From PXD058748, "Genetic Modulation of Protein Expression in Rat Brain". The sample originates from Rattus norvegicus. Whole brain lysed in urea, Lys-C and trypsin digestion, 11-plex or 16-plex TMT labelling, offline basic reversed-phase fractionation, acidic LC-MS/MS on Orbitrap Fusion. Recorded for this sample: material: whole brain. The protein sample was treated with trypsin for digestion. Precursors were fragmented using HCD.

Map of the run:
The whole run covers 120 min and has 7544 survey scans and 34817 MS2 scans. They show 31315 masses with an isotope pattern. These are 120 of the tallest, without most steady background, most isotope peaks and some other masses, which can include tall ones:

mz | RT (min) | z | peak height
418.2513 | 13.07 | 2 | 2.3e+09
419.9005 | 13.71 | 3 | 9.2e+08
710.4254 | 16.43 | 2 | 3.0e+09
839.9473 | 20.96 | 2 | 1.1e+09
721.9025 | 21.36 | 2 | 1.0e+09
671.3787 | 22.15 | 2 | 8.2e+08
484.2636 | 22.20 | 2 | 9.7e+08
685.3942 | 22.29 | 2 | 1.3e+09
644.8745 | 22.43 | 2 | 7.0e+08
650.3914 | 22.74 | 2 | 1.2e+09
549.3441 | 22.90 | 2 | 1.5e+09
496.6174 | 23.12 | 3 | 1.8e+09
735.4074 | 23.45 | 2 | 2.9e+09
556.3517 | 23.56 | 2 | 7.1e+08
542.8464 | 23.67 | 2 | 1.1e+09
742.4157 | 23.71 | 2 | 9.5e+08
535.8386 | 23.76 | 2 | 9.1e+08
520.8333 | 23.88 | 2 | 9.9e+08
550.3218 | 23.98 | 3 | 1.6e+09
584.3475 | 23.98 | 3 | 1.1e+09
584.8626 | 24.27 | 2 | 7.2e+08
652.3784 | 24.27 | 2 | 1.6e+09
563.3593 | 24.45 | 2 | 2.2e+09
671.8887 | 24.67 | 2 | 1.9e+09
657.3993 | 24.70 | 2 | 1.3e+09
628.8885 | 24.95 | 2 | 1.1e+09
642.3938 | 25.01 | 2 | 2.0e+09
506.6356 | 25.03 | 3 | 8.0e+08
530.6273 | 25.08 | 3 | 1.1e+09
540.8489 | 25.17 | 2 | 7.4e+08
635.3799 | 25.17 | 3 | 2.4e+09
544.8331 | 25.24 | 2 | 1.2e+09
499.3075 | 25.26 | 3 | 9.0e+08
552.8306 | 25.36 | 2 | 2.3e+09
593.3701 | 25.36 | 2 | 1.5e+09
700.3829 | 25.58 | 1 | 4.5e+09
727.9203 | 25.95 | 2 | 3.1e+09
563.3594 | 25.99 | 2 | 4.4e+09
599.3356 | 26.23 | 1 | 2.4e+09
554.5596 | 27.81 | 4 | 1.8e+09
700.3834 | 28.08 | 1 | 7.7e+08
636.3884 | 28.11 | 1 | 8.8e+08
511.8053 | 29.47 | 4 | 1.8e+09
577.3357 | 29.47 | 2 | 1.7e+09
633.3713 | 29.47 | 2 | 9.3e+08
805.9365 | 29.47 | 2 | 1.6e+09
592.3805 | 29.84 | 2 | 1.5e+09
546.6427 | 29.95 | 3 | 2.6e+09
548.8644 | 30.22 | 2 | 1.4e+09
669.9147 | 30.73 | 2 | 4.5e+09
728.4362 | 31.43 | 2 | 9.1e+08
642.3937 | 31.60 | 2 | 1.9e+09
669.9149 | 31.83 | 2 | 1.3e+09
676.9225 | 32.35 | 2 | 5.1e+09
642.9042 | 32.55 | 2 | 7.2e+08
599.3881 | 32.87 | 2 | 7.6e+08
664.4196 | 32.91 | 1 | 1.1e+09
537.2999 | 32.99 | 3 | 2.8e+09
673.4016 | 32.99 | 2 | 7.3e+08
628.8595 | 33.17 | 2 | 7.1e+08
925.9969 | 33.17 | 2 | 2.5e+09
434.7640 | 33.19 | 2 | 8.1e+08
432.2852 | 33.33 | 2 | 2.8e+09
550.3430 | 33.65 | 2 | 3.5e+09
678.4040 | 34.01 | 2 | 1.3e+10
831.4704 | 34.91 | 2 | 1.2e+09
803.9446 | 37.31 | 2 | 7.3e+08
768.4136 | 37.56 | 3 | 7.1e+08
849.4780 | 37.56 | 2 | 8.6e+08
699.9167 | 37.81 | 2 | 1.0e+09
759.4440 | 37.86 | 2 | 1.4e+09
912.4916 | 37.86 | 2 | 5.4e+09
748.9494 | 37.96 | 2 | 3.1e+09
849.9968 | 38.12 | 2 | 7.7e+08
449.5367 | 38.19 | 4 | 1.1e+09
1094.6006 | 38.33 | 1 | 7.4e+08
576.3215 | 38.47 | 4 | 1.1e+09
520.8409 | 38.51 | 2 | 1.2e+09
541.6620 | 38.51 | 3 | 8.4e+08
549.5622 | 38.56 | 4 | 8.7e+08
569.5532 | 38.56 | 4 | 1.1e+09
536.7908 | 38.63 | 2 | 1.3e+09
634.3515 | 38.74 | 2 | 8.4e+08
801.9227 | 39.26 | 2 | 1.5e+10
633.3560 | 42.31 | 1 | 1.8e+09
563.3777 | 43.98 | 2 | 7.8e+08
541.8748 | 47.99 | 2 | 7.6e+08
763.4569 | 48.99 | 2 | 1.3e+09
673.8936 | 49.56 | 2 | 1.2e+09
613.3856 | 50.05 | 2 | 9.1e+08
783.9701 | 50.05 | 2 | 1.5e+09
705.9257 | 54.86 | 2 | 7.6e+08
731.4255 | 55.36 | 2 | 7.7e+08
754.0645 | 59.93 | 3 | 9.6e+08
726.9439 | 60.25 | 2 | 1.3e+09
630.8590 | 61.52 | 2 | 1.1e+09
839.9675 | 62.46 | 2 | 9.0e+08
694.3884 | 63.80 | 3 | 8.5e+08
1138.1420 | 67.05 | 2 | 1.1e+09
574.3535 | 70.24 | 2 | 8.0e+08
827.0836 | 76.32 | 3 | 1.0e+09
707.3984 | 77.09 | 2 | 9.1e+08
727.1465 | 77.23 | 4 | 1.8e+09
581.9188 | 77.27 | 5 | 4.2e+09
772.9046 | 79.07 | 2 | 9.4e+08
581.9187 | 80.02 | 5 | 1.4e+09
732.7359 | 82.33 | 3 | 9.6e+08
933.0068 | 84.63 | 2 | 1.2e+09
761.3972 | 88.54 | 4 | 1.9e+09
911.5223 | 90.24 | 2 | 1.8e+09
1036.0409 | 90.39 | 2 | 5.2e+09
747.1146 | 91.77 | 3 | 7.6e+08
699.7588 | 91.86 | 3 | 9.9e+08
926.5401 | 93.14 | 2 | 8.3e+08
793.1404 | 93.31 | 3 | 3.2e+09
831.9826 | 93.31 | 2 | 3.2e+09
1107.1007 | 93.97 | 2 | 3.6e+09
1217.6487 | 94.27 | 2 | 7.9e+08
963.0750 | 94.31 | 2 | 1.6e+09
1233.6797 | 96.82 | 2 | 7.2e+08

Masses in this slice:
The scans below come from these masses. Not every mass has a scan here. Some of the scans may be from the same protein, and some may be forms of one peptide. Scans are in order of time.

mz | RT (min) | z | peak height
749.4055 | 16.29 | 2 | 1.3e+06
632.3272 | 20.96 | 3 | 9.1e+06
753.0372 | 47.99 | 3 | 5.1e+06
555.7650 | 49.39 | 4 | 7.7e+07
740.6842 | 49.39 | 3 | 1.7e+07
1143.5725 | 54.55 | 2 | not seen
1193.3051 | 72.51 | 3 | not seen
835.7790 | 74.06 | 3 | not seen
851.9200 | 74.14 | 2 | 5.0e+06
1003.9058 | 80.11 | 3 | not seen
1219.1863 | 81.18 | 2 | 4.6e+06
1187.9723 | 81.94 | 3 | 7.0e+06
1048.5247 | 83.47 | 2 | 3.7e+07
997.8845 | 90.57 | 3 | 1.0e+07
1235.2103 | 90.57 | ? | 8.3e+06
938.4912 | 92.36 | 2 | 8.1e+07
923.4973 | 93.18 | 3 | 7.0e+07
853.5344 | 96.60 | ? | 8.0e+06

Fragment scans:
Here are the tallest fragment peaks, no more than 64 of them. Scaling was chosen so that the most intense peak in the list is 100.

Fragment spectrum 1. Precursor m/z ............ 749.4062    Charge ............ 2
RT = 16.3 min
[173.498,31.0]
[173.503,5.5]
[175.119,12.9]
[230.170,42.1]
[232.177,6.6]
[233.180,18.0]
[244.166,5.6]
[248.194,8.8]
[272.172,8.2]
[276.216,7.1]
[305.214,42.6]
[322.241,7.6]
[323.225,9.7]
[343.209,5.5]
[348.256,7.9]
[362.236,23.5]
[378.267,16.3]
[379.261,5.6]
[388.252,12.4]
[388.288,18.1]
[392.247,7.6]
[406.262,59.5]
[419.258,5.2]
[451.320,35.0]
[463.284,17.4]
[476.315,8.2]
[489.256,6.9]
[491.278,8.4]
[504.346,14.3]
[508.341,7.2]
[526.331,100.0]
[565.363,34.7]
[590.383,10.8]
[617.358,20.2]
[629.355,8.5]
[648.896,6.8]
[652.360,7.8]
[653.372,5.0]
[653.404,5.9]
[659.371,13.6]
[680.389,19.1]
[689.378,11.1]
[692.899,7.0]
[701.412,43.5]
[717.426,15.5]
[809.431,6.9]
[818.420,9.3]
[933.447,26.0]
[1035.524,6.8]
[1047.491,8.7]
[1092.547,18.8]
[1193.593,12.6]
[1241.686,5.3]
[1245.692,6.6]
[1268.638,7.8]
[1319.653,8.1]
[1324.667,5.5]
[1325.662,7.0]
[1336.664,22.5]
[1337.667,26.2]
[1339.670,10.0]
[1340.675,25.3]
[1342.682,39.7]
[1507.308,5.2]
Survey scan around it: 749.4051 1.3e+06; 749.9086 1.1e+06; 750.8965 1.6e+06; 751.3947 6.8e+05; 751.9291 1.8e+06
Peak identities:
mz,ion
305.21,intact tag
378.27,a1
406.26,b1
451.32,y1
463.28,b2
565.36,y2
680.39,y3
689.38,b4
809.43,y4
818.42,b5
933.45,b6
1035.52,y6
1047.49,b7
1092.55,y7
Likeliest peptide: (tmtpro)-TGPEEDNK(tmtpro)
Reliability: confident

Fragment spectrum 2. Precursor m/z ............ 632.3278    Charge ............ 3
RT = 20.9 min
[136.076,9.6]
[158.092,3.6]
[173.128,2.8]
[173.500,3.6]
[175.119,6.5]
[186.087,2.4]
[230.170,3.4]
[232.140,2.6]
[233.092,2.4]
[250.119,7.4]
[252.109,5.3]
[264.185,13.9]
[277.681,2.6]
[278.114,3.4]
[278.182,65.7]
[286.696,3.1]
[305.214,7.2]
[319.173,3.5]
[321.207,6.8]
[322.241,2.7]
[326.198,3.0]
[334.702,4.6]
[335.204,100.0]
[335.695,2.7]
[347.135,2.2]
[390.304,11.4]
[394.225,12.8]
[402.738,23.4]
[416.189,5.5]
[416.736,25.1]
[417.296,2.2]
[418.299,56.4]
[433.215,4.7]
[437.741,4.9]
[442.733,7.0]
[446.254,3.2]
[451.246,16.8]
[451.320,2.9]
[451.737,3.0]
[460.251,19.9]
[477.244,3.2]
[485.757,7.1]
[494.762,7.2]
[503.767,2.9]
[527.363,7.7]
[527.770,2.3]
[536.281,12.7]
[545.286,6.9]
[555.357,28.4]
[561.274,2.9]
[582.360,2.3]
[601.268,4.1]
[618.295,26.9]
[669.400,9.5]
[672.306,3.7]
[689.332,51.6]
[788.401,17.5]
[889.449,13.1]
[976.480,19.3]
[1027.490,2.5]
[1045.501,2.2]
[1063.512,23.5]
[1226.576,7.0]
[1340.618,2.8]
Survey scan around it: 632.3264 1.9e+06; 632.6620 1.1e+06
Peak identities:
mz,ion
136.08,immonium Y
158.09,y1-NH3
175.12,y1
186.09,internal-GQ
232.14,y2
250.12,internal-NY-CO
252.11,internal-HN
278.11,internal-NY
278.18,b2++
305.21,intact tag
319.17,y3
326.20,b3-H2O++
335.20,b3++
390.30,a1
416.19,y4-NH3
416.74,b4++
418.30,b1
433.22,y4
451.25,b5-H2O++
451.74,b5-NH3++
460.25,b5++
494.76,b6-H2O++
503.77,b6++
527.36,a2
545.29,b7-H2O++
555.36,b2
561.27,y5
601.27,y6-NH3
618.30,y6
669.40,b3
672.31,y7-NH3
689.33,y7
788.40,y8
889.45,y9
976.48,y10
1045.50,y11-H2O
1063.51,y11
1226.58,y12
1340.62,y13
Likeliest peptide: (tmtpro)-LHNYSSTVAGQNSGR
Reliability: confident

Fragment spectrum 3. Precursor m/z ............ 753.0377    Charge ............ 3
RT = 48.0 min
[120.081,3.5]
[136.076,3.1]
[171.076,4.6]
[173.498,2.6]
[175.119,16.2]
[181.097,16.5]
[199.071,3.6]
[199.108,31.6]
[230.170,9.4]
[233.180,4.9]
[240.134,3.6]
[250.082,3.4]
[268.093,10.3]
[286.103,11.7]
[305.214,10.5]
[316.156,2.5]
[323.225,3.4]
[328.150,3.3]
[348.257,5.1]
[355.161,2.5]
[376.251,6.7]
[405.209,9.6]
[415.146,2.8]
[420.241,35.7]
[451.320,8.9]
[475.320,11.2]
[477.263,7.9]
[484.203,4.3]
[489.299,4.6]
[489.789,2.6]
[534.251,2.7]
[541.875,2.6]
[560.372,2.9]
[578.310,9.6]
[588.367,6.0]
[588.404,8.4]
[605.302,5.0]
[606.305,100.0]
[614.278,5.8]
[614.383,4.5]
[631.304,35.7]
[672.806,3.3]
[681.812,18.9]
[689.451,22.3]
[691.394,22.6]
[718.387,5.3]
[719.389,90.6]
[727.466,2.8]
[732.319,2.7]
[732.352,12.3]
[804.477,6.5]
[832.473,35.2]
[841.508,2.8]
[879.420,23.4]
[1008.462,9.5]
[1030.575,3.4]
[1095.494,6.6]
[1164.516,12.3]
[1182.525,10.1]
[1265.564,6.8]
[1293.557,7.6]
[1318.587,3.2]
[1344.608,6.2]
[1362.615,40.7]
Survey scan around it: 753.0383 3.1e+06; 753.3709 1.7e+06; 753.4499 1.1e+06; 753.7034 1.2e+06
Peak identities:
mz,ion
120.08,immonium F
175.12,y1
305.21,intact tag
316.16,y5++
405.21,y3
534.25,y4
614.28,y5-NH3
631.30,y5
732.35,y6
879.42,y7
1008.46,y8
1095.49,y9
1164.52,y10-H2O
1182.53,y10
1265.56,y11-CH4SO
1362.62,y12-CH4SO
Likeliest peptide: (tmtpro)-NGEIIPM(ox)SSEFTPETER
Reliability: confident

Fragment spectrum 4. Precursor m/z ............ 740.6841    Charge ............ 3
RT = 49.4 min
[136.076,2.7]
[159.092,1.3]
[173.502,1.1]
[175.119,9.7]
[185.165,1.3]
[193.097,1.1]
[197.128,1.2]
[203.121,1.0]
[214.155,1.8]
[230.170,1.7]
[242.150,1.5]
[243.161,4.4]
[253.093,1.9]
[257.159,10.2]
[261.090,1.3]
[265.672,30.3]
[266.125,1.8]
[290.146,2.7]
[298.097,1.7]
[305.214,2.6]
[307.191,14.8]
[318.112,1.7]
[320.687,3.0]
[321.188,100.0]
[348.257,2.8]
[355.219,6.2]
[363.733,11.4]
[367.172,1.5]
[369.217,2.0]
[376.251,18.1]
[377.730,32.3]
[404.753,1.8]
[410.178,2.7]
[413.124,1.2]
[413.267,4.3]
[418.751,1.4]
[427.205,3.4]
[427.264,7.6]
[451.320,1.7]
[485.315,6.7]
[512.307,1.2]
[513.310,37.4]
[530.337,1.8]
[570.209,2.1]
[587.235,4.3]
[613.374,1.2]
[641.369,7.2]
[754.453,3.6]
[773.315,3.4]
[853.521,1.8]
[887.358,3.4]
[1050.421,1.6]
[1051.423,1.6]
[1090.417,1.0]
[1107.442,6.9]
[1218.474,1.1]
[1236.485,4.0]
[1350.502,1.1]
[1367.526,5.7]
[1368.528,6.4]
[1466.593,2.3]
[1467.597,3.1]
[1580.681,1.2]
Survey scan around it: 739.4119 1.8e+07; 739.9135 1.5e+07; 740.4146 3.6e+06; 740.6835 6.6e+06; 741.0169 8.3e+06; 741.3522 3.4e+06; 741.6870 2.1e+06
Peak identities:
mz,ion
136.08,immonium Y
159.09,immonium W
175.12,y1
214.16,internal-QL-CO
242.15,internal-QL
253.09,internal-HD
257.16,b2++
261.09,internal-ME
266.13,internal-HQ
290.15,y2
298.10,internal-C(cam)H
305.21,intact tag
318.11,internal-MEG
321.19,b3++
348.26,a1
369.22,b4-NH3++
376.25,b1
377.73,b4++
410.18,y3-NH3
413.12,internal-C(cam)HD
418.75,b5-NH3++
427.21,y3
427.26,b5++
485.32,a2
513.31,b2
570.21,y4-NH3
587.24,y4
613.37,a3
641.37,b3
754.45,b4
773.32,y5
853.52,b5
887.36,y6
1050.42,y7
1051.42,y7 isotope
1090.42,y8-NH3
1107.44,y8
1218.47,y9-H2O
1236.49,y9
1350.50,y10-NH3
1367.53,y10
1368.53,y10 isotope
1466.59,y11
1467.60,y11 isotope
Likeliest peptide: (tmtpro)-AHQLVMEGYNWC(cam)HDR
Reliability: confident

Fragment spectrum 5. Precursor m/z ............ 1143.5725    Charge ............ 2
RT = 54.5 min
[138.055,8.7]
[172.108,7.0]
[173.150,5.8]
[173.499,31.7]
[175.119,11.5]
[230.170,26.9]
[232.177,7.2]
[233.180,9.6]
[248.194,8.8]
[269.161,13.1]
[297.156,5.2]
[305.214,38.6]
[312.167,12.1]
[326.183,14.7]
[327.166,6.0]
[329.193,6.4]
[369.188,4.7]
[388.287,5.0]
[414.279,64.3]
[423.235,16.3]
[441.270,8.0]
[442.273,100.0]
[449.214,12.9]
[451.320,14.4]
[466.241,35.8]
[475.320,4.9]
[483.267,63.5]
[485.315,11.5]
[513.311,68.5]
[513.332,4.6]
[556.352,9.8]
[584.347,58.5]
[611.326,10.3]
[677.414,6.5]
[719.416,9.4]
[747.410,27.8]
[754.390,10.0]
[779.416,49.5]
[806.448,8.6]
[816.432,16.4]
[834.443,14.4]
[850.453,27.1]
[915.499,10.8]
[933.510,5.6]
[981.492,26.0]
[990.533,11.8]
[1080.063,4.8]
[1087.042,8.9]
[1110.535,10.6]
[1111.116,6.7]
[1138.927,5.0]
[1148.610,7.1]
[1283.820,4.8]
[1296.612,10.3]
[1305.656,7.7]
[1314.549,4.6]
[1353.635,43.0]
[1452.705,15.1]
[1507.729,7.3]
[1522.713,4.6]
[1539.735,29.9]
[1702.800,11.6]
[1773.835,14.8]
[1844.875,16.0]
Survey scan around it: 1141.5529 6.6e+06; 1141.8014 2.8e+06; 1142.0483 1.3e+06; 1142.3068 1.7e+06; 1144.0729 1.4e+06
Peak identities:
mz,ion
175.12,y1
297.16,internal-APAG
305.21,intact tag
312.17,y3-NH3
329.19,y3
369.19,y4-NH3
414.28,a1
442.27,b1
466.24,y5-NH3
483.27,y5
485.32,a2
513.31,b2
556.35,a3
584.35,b3
611.33,y7
719.42,a4
747.41,b4
779.42,y9
806.45,a5
816.43,b5-H2O
834.44,b5
850.45,y10
915.50,b6-H2O
933.51,b6
981.49,y11
990.53,b7
1110.54,y12
1296.61,y13
1305.66,b9
1353.64,y14
1452.71,y15
1507.73,b11
1522.71,y16-NH3
1539.74,y16
1702.80,y17
1773.84,y18
1844.88,y19
Likeliest peptide: (tmtpro)-HAAYSVGWEMAPAGAPGPGR
Reliability: confident

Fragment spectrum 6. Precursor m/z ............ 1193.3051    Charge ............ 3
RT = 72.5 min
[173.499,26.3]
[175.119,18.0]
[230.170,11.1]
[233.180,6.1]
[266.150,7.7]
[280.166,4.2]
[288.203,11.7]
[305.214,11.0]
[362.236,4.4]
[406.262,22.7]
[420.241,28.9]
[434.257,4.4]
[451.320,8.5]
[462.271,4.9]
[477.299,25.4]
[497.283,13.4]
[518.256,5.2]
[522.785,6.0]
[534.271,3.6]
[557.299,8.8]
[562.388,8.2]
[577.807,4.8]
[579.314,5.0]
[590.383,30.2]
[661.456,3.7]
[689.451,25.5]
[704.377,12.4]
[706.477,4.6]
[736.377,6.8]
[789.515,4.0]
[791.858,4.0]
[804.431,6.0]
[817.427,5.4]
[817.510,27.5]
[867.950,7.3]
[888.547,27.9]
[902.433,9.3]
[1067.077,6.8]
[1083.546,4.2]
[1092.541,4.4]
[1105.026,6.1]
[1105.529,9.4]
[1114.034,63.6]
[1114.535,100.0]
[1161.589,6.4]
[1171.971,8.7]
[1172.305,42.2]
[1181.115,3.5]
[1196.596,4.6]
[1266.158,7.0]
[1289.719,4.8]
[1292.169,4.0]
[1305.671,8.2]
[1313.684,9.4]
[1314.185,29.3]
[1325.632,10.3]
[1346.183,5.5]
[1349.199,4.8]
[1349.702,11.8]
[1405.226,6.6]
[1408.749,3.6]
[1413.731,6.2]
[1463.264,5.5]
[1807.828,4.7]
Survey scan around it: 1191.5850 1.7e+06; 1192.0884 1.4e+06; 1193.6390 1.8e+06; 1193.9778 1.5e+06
Peak identities:
mz,ion
175.12,y1
266.15,internal-APP
305.21,intact tag
406.26,b1
462.27,internal-PPAPV
477.30,b2
497.28,y5
562.39,a3
590.38,b3
661.46,a4
689.45,b4
704.38,y14-CH4SO++
736.38,y14++
789.52,a5
817.51,b5
888.55,b6
1171.97,precursor-CH4SO+++
Likeliest peptide: (tmtpro)-TALVQAPPAPVTVTETPEPAM(ox)PSGVYRPPGAR
Reliability: fairly confident

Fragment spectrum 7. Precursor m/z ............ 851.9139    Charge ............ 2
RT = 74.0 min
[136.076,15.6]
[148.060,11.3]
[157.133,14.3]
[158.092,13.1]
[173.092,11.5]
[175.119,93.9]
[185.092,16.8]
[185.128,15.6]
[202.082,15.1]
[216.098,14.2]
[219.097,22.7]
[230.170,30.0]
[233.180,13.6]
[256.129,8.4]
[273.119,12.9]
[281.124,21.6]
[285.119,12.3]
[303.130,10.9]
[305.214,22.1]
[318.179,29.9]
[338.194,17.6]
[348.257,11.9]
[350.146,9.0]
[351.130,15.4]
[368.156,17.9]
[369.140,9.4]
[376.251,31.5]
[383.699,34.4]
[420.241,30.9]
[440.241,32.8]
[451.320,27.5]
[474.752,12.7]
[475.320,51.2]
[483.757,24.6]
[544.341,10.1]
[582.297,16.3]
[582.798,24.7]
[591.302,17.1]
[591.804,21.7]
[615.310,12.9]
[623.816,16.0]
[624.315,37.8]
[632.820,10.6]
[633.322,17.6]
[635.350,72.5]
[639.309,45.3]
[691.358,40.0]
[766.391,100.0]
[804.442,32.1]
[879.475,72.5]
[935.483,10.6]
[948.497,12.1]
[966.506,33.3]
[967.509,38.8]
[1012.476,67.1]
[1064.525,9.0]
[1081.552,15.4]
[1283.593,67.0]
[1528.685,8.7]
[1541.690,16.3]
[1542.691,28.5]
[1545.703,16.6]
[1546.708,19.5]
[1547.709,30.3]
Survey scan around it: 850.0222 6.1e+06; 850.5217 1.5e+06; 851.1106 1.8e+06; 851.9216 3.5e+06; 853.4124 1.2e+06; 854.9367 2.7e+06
Peak identities:
mz,ion
136.08,immonium Y
158.09,y1-NH3
175.12,y1
273.12,y2-NH3
305.21,intact tag
420.24,b1
639.31,y5
691.36,b4
804.44,b5
935.48,b6
1012.48,y8
1064.53,b7
1283.59,y11
Likeliest peptide: (tmtpro)-DGVDLMESYVDR
Reliability: confident

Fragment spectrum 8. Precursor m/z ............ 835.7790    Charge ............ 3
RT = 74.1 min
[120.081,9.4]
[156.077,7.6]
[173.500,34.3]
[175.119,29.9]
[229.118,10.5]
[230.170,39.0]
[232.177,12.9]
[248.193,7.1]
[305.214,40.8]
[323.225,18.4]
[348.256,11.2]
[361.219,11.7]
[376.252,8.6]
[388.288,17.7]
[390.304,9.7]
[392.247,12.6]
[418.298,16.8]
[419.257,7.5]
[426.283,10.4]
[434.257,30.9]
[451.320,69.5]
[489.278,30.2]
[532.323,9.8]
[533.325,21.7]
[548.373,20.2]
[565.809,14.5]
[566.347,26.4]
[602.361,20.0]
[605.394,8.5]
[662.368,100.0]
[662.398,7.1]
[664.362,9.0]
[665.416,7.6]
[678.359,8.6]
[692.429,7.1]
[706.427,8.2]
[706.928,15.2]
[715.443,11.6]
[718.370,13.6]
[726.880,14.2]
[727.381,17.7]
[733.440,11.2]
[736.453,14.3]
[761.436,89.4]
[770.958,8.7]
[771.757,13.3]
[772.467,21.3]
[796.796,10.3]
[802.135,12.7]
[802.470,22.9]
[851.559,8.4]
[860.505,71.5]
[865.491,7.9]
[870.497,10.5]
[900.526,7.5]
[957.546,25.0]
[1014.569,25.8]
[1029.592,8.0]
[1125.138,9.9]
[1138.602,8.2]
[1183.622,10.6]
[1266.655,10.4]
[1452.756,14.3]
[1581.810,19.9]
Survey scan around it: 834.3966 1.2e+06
Peak identities:
mz,ion
175.12,y1
229.12,internal-VE
305.21,intact tag
361.22,y3
434.26,b1
489.28,y5
533.33,b2
602.36,y6
662.37,b3
715.44,y7
733.44,a4
761.44,b4
772.47,y8
860.51,b5
900.53,y9
1014.57,y11
1183.62,y12-NH3
1581.81,y16-CH4SO
Likeliest peptide: (tmtpro)-EVEVVPSNM(ox)WGGQGLLGASVR
Reliability: fairly confident

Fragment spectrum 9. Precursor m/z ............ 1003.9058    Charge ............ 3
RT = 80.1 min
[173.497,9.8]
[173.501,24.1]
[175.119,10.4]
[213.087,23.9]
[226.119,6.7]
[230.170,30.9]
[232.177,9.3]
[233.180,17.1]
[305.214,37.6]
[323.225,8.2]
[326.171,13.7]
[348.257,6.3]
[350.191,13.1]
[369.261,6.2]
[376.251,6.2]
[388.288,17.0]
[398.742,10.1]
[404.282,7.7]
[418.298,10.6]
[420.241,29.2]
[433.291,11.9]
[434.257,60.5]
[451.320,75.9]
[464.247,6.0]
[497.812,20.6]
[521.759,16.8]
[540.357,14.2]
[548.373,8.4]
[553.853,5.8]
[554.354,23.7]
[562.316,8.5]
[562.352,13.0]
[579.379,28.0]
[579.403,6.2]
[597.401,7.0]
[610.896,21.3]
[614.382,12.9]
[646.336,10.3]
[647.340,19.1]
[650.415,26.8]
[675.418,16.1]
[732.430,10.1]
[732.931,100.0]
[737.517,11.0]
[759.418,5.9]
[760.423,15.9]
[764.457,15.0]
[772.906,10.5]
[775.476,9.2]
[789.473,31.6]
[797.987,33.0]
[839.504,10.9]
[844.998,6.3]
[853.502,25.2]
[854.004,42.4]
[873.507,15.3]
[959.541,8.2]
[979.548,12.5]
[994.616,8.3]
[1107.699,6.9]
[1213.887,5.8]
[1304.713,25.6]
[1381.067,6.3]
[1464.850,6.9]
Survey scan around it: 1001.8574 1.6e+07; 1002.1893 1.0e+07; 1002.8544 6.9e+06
Peak identities:
mz,ion
213.09,internal-PD
226.12,internal-QP
305.21,intact tag
326.17,internal-PDI
369.26,b1++
433.29,b2++
451.32,y1
497.81,b3++
554.35,b4++
562.35,y2-NH3
579.38,y2
610.90,b5++
650.42,y3
675.42,b6++
732.93,b7++
737.52,b1
764.46,y4
789.47,b8++
853.50,b9++
854.00,b9++ isotope
959.54,b11++
979.55,y6
994.62,b3
1107.70,b4
1304.71,y9
1464.85,b7
Likeliest peptide: (tmtpro)-K(tmtpro)QELIEDLQPDISQNAQK(tmtpro)
Reliability: confident

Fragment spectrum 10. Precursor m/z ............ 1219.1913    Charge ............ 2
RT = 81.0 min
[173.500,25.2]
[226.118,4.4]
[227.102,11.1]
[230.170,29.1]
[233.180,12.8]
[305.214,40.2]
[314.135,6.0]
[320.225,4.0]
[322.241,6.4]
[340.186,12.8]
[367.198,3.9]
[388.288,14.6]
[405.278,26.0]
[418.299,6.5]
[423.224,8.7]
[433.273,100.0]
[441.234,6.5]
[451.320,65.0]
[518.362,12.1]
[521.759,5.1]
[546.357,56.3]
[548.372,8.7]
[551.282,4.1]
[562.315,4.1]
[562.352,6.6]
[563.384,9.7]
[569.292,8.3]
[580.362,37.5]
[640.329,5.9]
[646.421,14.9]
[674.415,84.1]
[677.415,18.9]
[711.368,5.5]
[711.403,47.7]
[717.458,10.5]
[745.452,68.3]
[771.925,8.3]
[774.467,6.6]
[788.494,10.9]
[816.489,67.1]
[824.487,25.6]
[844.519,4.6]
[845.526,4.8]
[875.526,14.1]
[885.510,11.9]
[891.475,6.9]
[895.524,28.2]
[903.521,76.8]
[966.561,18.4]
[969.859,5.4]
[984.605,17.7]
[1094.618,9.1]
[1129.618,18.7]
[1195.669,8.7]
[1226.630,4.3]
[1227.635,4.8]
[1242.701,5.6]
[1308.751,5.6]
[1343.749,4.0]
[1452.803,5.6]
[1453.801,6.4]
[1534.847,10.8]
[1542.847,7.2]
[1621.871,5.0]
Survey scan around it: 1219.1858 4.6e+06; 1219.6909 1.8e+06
Peak identities:
mz,ion
227.10,internal-PE
305.21,intact tag
314.14,internal-SPE
340.19,internal-PEL
405.28,a1
433.27,b1
441.23,internal-PELT
451.32,y1
518.36,a2
546.36,b2
562.35,y2-H2O
569.29,internal-PELTQ
580.36,y2
640.33,internal-PELTQA
646.42,a3
674.42,b3
711.40,y3
717.46,a4
745.45,b4
788.49,a5
816.49,b5
824.49,y4
875.53,a6
885.51,b6-H2O
895.52,y5
903.52,b6
966.56,y6
1094.62,y7
1129.62,b8
1195.67,y8
1242.70,b9
1308.75,y9
1343.75,b10
1453.80,b11-H2O
1534.85,y11
1542.85,b12
1621.87,y12
Likeliest peptide: (tmtpro)-QLQAASPELTQAALMEK(tmtpro)
Reliability: fairly confident

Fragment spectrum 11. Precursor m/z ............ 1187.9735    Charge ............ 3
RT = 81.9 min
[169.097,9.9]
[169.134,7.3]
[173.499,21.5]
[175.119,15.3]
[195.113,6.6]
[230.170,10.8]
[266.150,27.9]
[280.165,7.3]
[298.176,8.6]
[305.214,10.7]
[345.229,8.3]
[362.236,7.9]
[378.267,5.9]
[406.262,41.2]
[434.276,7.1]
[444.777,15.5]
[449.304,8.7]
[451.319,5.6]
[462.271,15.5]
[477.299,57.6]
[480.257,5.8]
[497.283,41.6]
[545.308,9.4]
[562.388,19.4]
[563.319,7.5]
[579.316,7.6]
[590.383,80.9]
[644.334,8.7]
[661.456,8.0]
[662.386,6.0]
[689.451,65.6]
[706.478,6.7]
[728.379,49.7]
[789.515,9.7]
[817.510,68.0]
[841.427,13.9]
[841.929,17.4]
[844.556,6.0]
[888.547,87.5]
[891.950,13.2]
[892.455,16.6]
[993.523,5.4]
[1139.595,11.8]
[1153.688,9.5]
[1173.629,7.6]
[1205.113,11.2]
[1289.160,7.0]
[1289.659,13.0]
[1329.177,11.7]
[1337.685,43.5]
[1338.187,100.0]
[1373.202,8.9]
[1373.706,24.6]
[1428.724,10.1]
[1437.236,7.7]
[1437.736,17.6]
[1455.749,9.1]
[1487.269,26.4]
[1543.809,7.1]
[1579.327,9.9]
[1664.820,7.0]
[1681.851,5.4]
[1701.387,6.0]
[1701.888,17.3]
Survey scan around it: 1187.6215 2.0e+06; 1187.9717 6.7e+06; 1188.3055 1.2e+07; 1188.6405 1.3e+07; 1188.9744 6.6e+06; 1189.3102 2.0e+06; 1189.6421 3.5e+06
Relative to scan 6, the neutral mass is about 15.99 Da lighter. Shared peaks include scan 6's b1, b2, b3, b4, b5, b6, y1 and y5. Shifted by that mass, divided by the ion's charge: that scan's y14++ to 728.38.
Peak identities:
mz,ion
169.10,internal-AP
175.12,y1
195.11,internal-PP
266.15,internal-APP
280.17,internal-PVT-H2O
298.18,internal-PVT
305.21,intact tag
378.27,a1
406.26,b1
449.30,a2
462.27,internal-PPAPV
477.30,b2
480.26,y5-NH3
497.28,y5
562.39,a3
563.32,internal-PPAPVT
590.38,b3
644.33,y12++
661.46,a4
689.45,b4
728.38,y14++
789.52,a5
817.51,b5
841.43,y16++
841.93,y16++ isotope
888.55,b6
891.95,y17++
892.46,y17++ isotope
1139.60,y11-NH3
1153.69,b9
1205.11,y23++
1289.16,y25++
1289.66,y25++ isotope
1329.18,y26-NH3++
1337.69,y26++
1338.19,y26++ isotope
1373.20,y27++
1373.71,y27++ isotope
1428.72,y28-NH3++
1437.24,y28++
1437.74,y14-H2O
1455.75,y14
1664.82,y16-NH3
1681.85,y16
Likeliest peptide: (tmtpro)-TALVQAPPAPVTVTETPEPAMPSGVYRPPGAR
Reliability: fairly confident

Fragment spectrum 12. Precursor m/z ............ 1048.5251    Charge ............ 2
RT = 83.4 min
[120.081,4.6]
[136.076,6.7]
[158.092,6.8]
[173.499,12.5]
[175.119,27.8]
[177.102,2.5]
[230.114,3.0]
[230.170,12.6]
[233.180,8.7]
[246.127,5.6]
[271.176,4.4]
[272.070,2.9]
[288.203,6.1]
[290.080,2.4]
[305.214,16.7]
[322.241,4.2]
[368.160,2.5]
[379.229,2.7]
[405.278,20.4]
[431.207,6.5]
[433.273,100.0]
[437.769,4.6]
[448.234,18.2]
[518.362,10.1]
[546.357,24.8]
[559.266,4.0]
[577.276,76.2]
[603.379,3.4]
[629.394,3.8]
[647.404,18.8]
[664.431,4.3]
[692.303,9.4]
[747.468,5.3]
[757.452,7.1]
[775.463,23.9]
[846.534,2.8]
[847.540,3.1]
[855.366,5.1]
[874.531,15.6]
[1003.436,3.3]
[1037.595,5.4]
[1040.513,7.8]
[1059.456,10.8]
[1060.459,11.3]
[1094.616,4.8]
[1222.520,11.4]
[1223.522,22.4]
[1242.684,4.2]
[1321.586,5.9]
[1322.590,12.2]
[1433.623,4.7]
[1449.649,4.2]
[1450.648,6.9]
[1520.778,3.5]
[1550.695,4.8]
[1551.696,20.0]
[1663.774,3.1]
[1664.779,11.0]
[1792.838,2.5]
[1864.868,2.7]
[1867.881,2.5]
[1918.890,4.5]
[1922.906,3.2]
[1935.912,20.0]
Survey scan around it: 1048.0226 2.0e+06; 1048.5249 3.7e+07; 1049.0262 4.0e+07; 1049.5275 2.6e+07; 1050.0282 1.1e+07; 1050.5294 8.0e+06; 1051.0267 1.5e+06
Peak identities:
mz,ion
120.08,immonium F
136.08,immonium Y
158.09,y1-NH3
175.12,y1
230.11,internal-TQ
271.18,y2-NH3
272.07,internal-EC(cam)-H2O
288.20,y2
290.08,internal-EC(cam)
305.21,intact tag
368.16,internal-YGF
405.28,a1
431.21,y3-NH3
433.27,b1
448.23,y3
518.36,a2
546.36,b2
559.27,y4-H2O
577.28,y4
629.39,b3-H2O
647.40,b3
692.30,y5
747.47,a4
757.45,b4-H2O
775.46,b4
846.53,a5
855.37,y6
874.53,b5
1037.60,b6
1059.46,y8
1060.46,y8 isotope
1094.62,b7
1222.52,y9
1321.59,y10
1449.65,y11
1450.65,y11 isotope
1550.70,y12
1663.77,y13
Likeliest peptide: (tmtpro)-QITQVYGFYDEC(cam)LR
Reliability: confident

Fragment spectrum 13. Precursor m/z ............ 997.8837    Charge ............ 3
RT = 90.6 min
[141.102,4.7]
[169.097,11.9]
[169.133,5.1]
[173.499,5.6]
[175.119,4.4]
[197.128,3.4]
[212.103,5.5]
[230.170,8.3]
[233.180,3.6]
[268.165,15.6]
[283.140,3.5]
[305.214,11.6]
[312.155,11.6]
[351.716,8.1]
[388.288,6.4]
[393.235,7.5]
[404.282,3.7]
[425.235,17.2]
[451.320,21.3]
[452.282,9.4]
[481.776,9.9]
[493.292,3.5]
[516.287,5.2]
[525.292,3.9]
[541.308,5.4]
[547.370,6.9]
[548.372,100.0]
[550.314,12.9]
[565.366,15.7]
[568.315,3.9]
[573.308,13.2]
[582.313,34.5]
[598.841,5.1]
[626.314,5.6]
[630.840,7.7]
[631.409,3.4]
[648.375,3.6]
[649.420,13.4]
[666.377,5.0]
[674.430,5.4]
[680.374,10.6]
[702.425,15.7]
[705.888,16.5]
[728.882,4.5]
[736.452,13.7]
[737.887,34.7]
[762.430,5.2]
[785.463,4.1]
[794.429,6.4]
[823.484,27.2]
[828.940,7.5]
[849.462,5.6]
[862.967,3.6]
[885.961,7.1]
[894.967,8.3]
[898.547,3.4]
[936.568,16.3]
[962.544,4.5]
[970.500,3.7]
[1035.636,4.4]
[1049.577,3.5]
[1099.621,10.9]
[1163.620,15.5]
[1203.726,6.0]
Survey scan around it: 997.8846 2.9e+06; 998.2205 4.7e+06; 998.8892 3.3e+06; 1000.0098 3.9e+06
Peak identities:
mz,ion
141.10,internal-PA-CO
169.10,internal-PA
169.13,internal-PV-CO
197.13,internal-PV
212.10,internal-NP
268.17,internal-PAV
283.14,internal-NPA
305.21,intact tag
312.16,internal-PVD
351.72,b3++
425.24,b4++
451.32,y1
452.28,b1
481.78,b5++
516.29,b6-H2O++
525.29,b6++
548.37,y2
565.37,b2
573.31,b7-H2O++
582.31,b7++
626.31,internal-PVDLSN
630.84,b8++
631.41,y3-H2O
649.42,y3
674.43,a3
680.37,b9++
702.43,b3
728.88,b10-H2O++
736.45,y4
737.89,b10++
785.46,b4-CH4SO
794.43,b11++
823.48,y5
828.94,b12-H2O++
849.46,b4
885.96,b13-H2O++
894.97,b13++
898.55,b5-CH4SO
936.57,y6
962.54,b5
970.50,b15-NH3++
1035.64,y7
1049.58,b6
1099.62,b7-CH4SO
1163.62,b7
1203.73,y9
Likeliest peptide: (tmtpro)-FLHM(ox)LSNPVDLSNPAVISSTPK(tmtpro)
Reliability: confident

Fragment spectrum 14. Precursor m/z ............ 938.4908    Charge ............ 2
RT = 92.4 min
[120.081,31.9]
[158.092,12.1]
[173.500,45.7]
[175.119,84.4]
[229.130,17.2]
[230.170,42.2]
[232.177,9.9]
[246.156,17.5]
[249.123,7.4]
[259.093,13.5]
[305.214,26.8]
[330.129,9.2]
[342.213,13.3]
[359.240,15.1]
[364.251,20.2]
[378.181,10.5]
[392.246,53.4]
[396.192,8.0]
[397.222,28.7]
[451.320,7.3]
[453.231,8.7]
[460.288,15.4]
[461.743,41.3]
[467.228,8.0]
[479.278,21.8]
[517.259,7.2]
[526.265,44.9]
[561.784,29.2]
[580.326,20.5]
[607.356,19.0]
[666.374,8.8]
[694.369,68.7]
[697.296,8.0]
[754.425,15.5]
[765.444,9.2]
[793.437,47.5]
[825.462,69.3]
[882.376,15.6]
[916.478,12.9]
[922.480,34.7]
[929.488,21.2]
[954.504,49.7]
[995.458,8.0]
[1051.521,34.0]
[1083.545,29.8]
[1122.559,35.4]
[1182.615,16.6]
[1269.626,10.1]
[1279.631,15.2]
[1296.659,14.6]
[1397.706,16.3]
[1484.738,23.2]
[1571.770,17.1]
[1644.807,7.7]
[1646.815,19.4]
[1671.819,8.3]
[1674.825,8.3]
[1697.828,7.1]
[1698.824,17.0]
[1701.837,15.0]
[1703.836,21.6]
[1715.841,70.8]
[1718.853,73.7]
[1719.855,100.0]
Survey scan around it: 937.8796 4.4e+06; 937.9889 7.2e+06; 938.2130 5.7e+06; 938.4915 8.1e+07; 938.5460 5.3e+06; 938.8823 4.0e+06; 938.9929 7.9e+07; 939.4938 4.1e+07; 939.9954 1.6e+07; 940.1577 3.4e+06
Peak identities:
mz,ion
120.08,immonium F
158.09,y1-NH3
175.12,y1
229.13,y2-NH3
246.16,y2
249.12,internal-FT
259.09,internal-EE
305.21,intact tag
330.13,internal-EEA
342.21,y3-NH3
359.24,y3
364.25,a1
378.18,internal-FFT-H2O
392.25,b1
396.19,internal-FFT
460.29,y4
467.23,internal-AFFT
479.28,b2
580.33,b3
607.36,y5
666.37,a4
694.37,b4
754.43,y6
765.44,a5
793.44,b5
825.46,y7
922.48,b6
929.49,precursor-H2O++
954.50,y8
1051.52,b7
1083.55,y9
1122.56,b8
1182.62,y10
1269.63,b9
1279.63,y11-NH3
1296.66,y11
1397.71,y12
1484.74,y13
Likeliest peptide: (tmtpro)-SSTNVEEAFFTLAR
Reliability: confident

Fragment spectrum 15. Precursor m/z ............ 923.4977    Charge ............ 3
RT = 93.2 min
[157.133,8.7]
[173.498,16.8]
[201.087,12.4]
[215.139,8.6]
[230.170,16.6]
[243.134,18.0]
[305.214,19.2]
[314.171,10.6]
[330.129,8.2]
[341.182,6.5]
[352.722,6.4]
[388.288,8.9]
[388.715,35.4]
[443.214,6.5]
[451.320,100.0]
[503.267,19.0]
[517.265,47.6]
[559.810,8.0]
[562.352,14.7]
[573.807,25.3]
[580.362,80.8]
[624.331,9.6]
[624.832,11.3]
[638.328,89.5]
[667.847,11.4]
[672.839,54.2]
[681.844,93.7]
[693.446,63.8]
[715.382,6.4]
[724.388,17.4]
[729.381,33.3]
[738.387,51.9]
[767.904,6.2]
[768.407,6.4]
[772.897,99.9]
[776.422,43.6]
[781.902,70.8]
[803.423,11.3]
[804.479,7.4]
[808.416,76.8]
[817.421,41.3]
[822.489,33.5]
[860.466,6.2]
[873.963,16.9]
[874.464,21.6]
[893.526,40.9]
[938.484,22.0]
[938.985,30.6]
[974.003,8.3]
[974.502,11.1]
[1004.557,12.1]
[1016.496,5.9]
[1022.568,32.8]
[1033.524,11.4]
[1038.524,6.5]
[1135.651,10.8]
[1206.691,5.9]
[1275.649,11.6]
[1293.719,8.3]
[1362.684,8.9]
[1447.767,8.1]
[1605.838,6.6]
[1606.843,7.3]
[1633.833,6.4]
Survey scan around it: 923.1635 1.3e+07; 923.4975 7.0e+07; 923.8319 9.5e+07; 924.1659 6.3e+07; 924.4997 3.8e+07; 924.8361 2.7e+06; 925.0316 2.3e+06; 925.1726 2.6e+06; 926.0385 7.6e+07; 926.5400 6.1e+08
Peak identities:
mz,ion
201.09,internal-AE
215.14,internal-EL-CO
243.13,internal-EL
305.21,intact tag
314.17,internal-AIE
330.13,internal-EAE
388.72,b4++
443.21,internal-IEAE
451.32,y1
517.27,b6++
562.35,y2-H2O
573.81,b7++
580.36,y2
638.33,b8++
672.84,b9-H2O++
681.84,b9++
693.45,y3
729.38,b10-H2O++
738.39,b10++
772.90,b11-H2O++
776.42,b4
781.90,b11++
803.42,y12-NH3++
804.48,y4-H2O
808.42,b12-H2O++
817.42,b12++
822.49,y4
873.96,b13++
874.46,b13++ isotope
893.53,y5
938.48,b14++
938.99,b14++ isotope
974.00,b15++
974.50,b15++ isotope
1004.56,y6-H2O
1016.50,b6-NH3
1022.57,y6
1033.52,b6
1038.52,b16++
1135.65,y7
1206.69,y8
1275.65,b8
1293.72,y9
1362.68,b9
1605.84,a12
1606.84,a12 isotope
1633.83,b12
Likeliest peptide: (tmtpro)-RAEDQELESLSAIEAELEK(tmtpro)
Reliability: confident

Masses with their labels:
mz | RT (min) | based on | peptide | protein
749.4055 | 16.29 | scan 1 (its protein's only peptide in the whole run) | (tmtpro)-TGPEEDNK(tmtpro) | Plxna2 (rests on one peptide)
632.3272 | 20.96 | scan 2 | (tmtpro)-LHNYSSTVAGQNSGR | Grin2b
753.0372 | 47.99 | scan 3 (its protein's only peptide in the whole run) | (tmtpro)-NGEIIPM(ox)SSEFTPETER | Ppm1h (rests on one peptide)
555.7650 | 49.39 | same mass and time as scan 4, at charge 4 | (tmtpro)-AHQLVMEGYNWC(cam)HDR | Ppp2ca (or a close relative)
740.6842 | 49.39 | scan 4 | (tmtpro)-AHQLVMEGYNWC(cam)HDR | Ppp2ca (or a close relative)
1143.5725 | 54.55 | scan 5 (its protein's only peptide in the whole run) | (tmtpro)-HAAYSVGWEMAPAGAPGPGR | Igsf8 (rests on one peptide)
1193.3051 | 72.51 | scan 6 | (tmtpro)-TALVQAPPAPVTVTETPEPAM(ox)PSGVYRPPGAR | Cdv3
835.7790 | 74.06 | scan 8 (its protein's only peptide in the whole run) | (tmtpro)-EVEVVPSNM(ox)WGGQGLLGASVR | Gorasp1 (rests on one peptide)
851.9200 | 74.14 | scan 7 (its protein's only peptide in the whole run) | (tmtpro)-DGVDLMESYVDR | Mios (rests on one peptide)
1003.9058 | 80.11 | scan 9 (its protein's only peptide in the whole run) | (tmtpro)-K(tmtpro)QELIEDLQPDISQNAQK(tmtpro) | Hook1 (rests on one peptide)
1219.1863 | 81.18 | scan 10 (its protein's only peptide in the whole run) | (tmtpro)-QLQAASPELTQAALMEK(tmtpro) | Ddc (rests on one peptide)
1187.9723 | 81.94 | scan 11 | (tmtpro)-TALVQAPPAPVTVTETPEPAMPSGVYRPPGAR | Cdv3
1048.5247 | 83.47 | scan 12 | (tmtpro)-QITQVYGFYDEC(cam)LR | Ppp2ca (or a close relative)
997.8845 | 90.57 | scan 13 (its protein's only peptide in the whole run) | (tmtpro)-FLHM(ox)LSNPVDLSNPAVISSTPK(tmtpro) | Ralgapb (rests on one peptide)
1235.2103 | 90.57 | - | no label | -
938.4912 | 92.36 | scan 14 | (tmtpro)-SSTNVEEAFFTLAR | Rab8b
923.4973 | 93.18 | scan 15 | (tmtpro)-RAEDQELESLSAIEAELEK(tmtpro) | Chga
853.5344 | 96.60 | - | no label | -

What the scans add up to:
- Scans 4 and 12: 2 peptides of Serine/threonine-protein phosphatase 2A catalytic subunit alpha isoform (Ppp2ca, P63331). These scans cover residues 122-135 and 240-254 of its 309 residues. Each could also come from a close relative.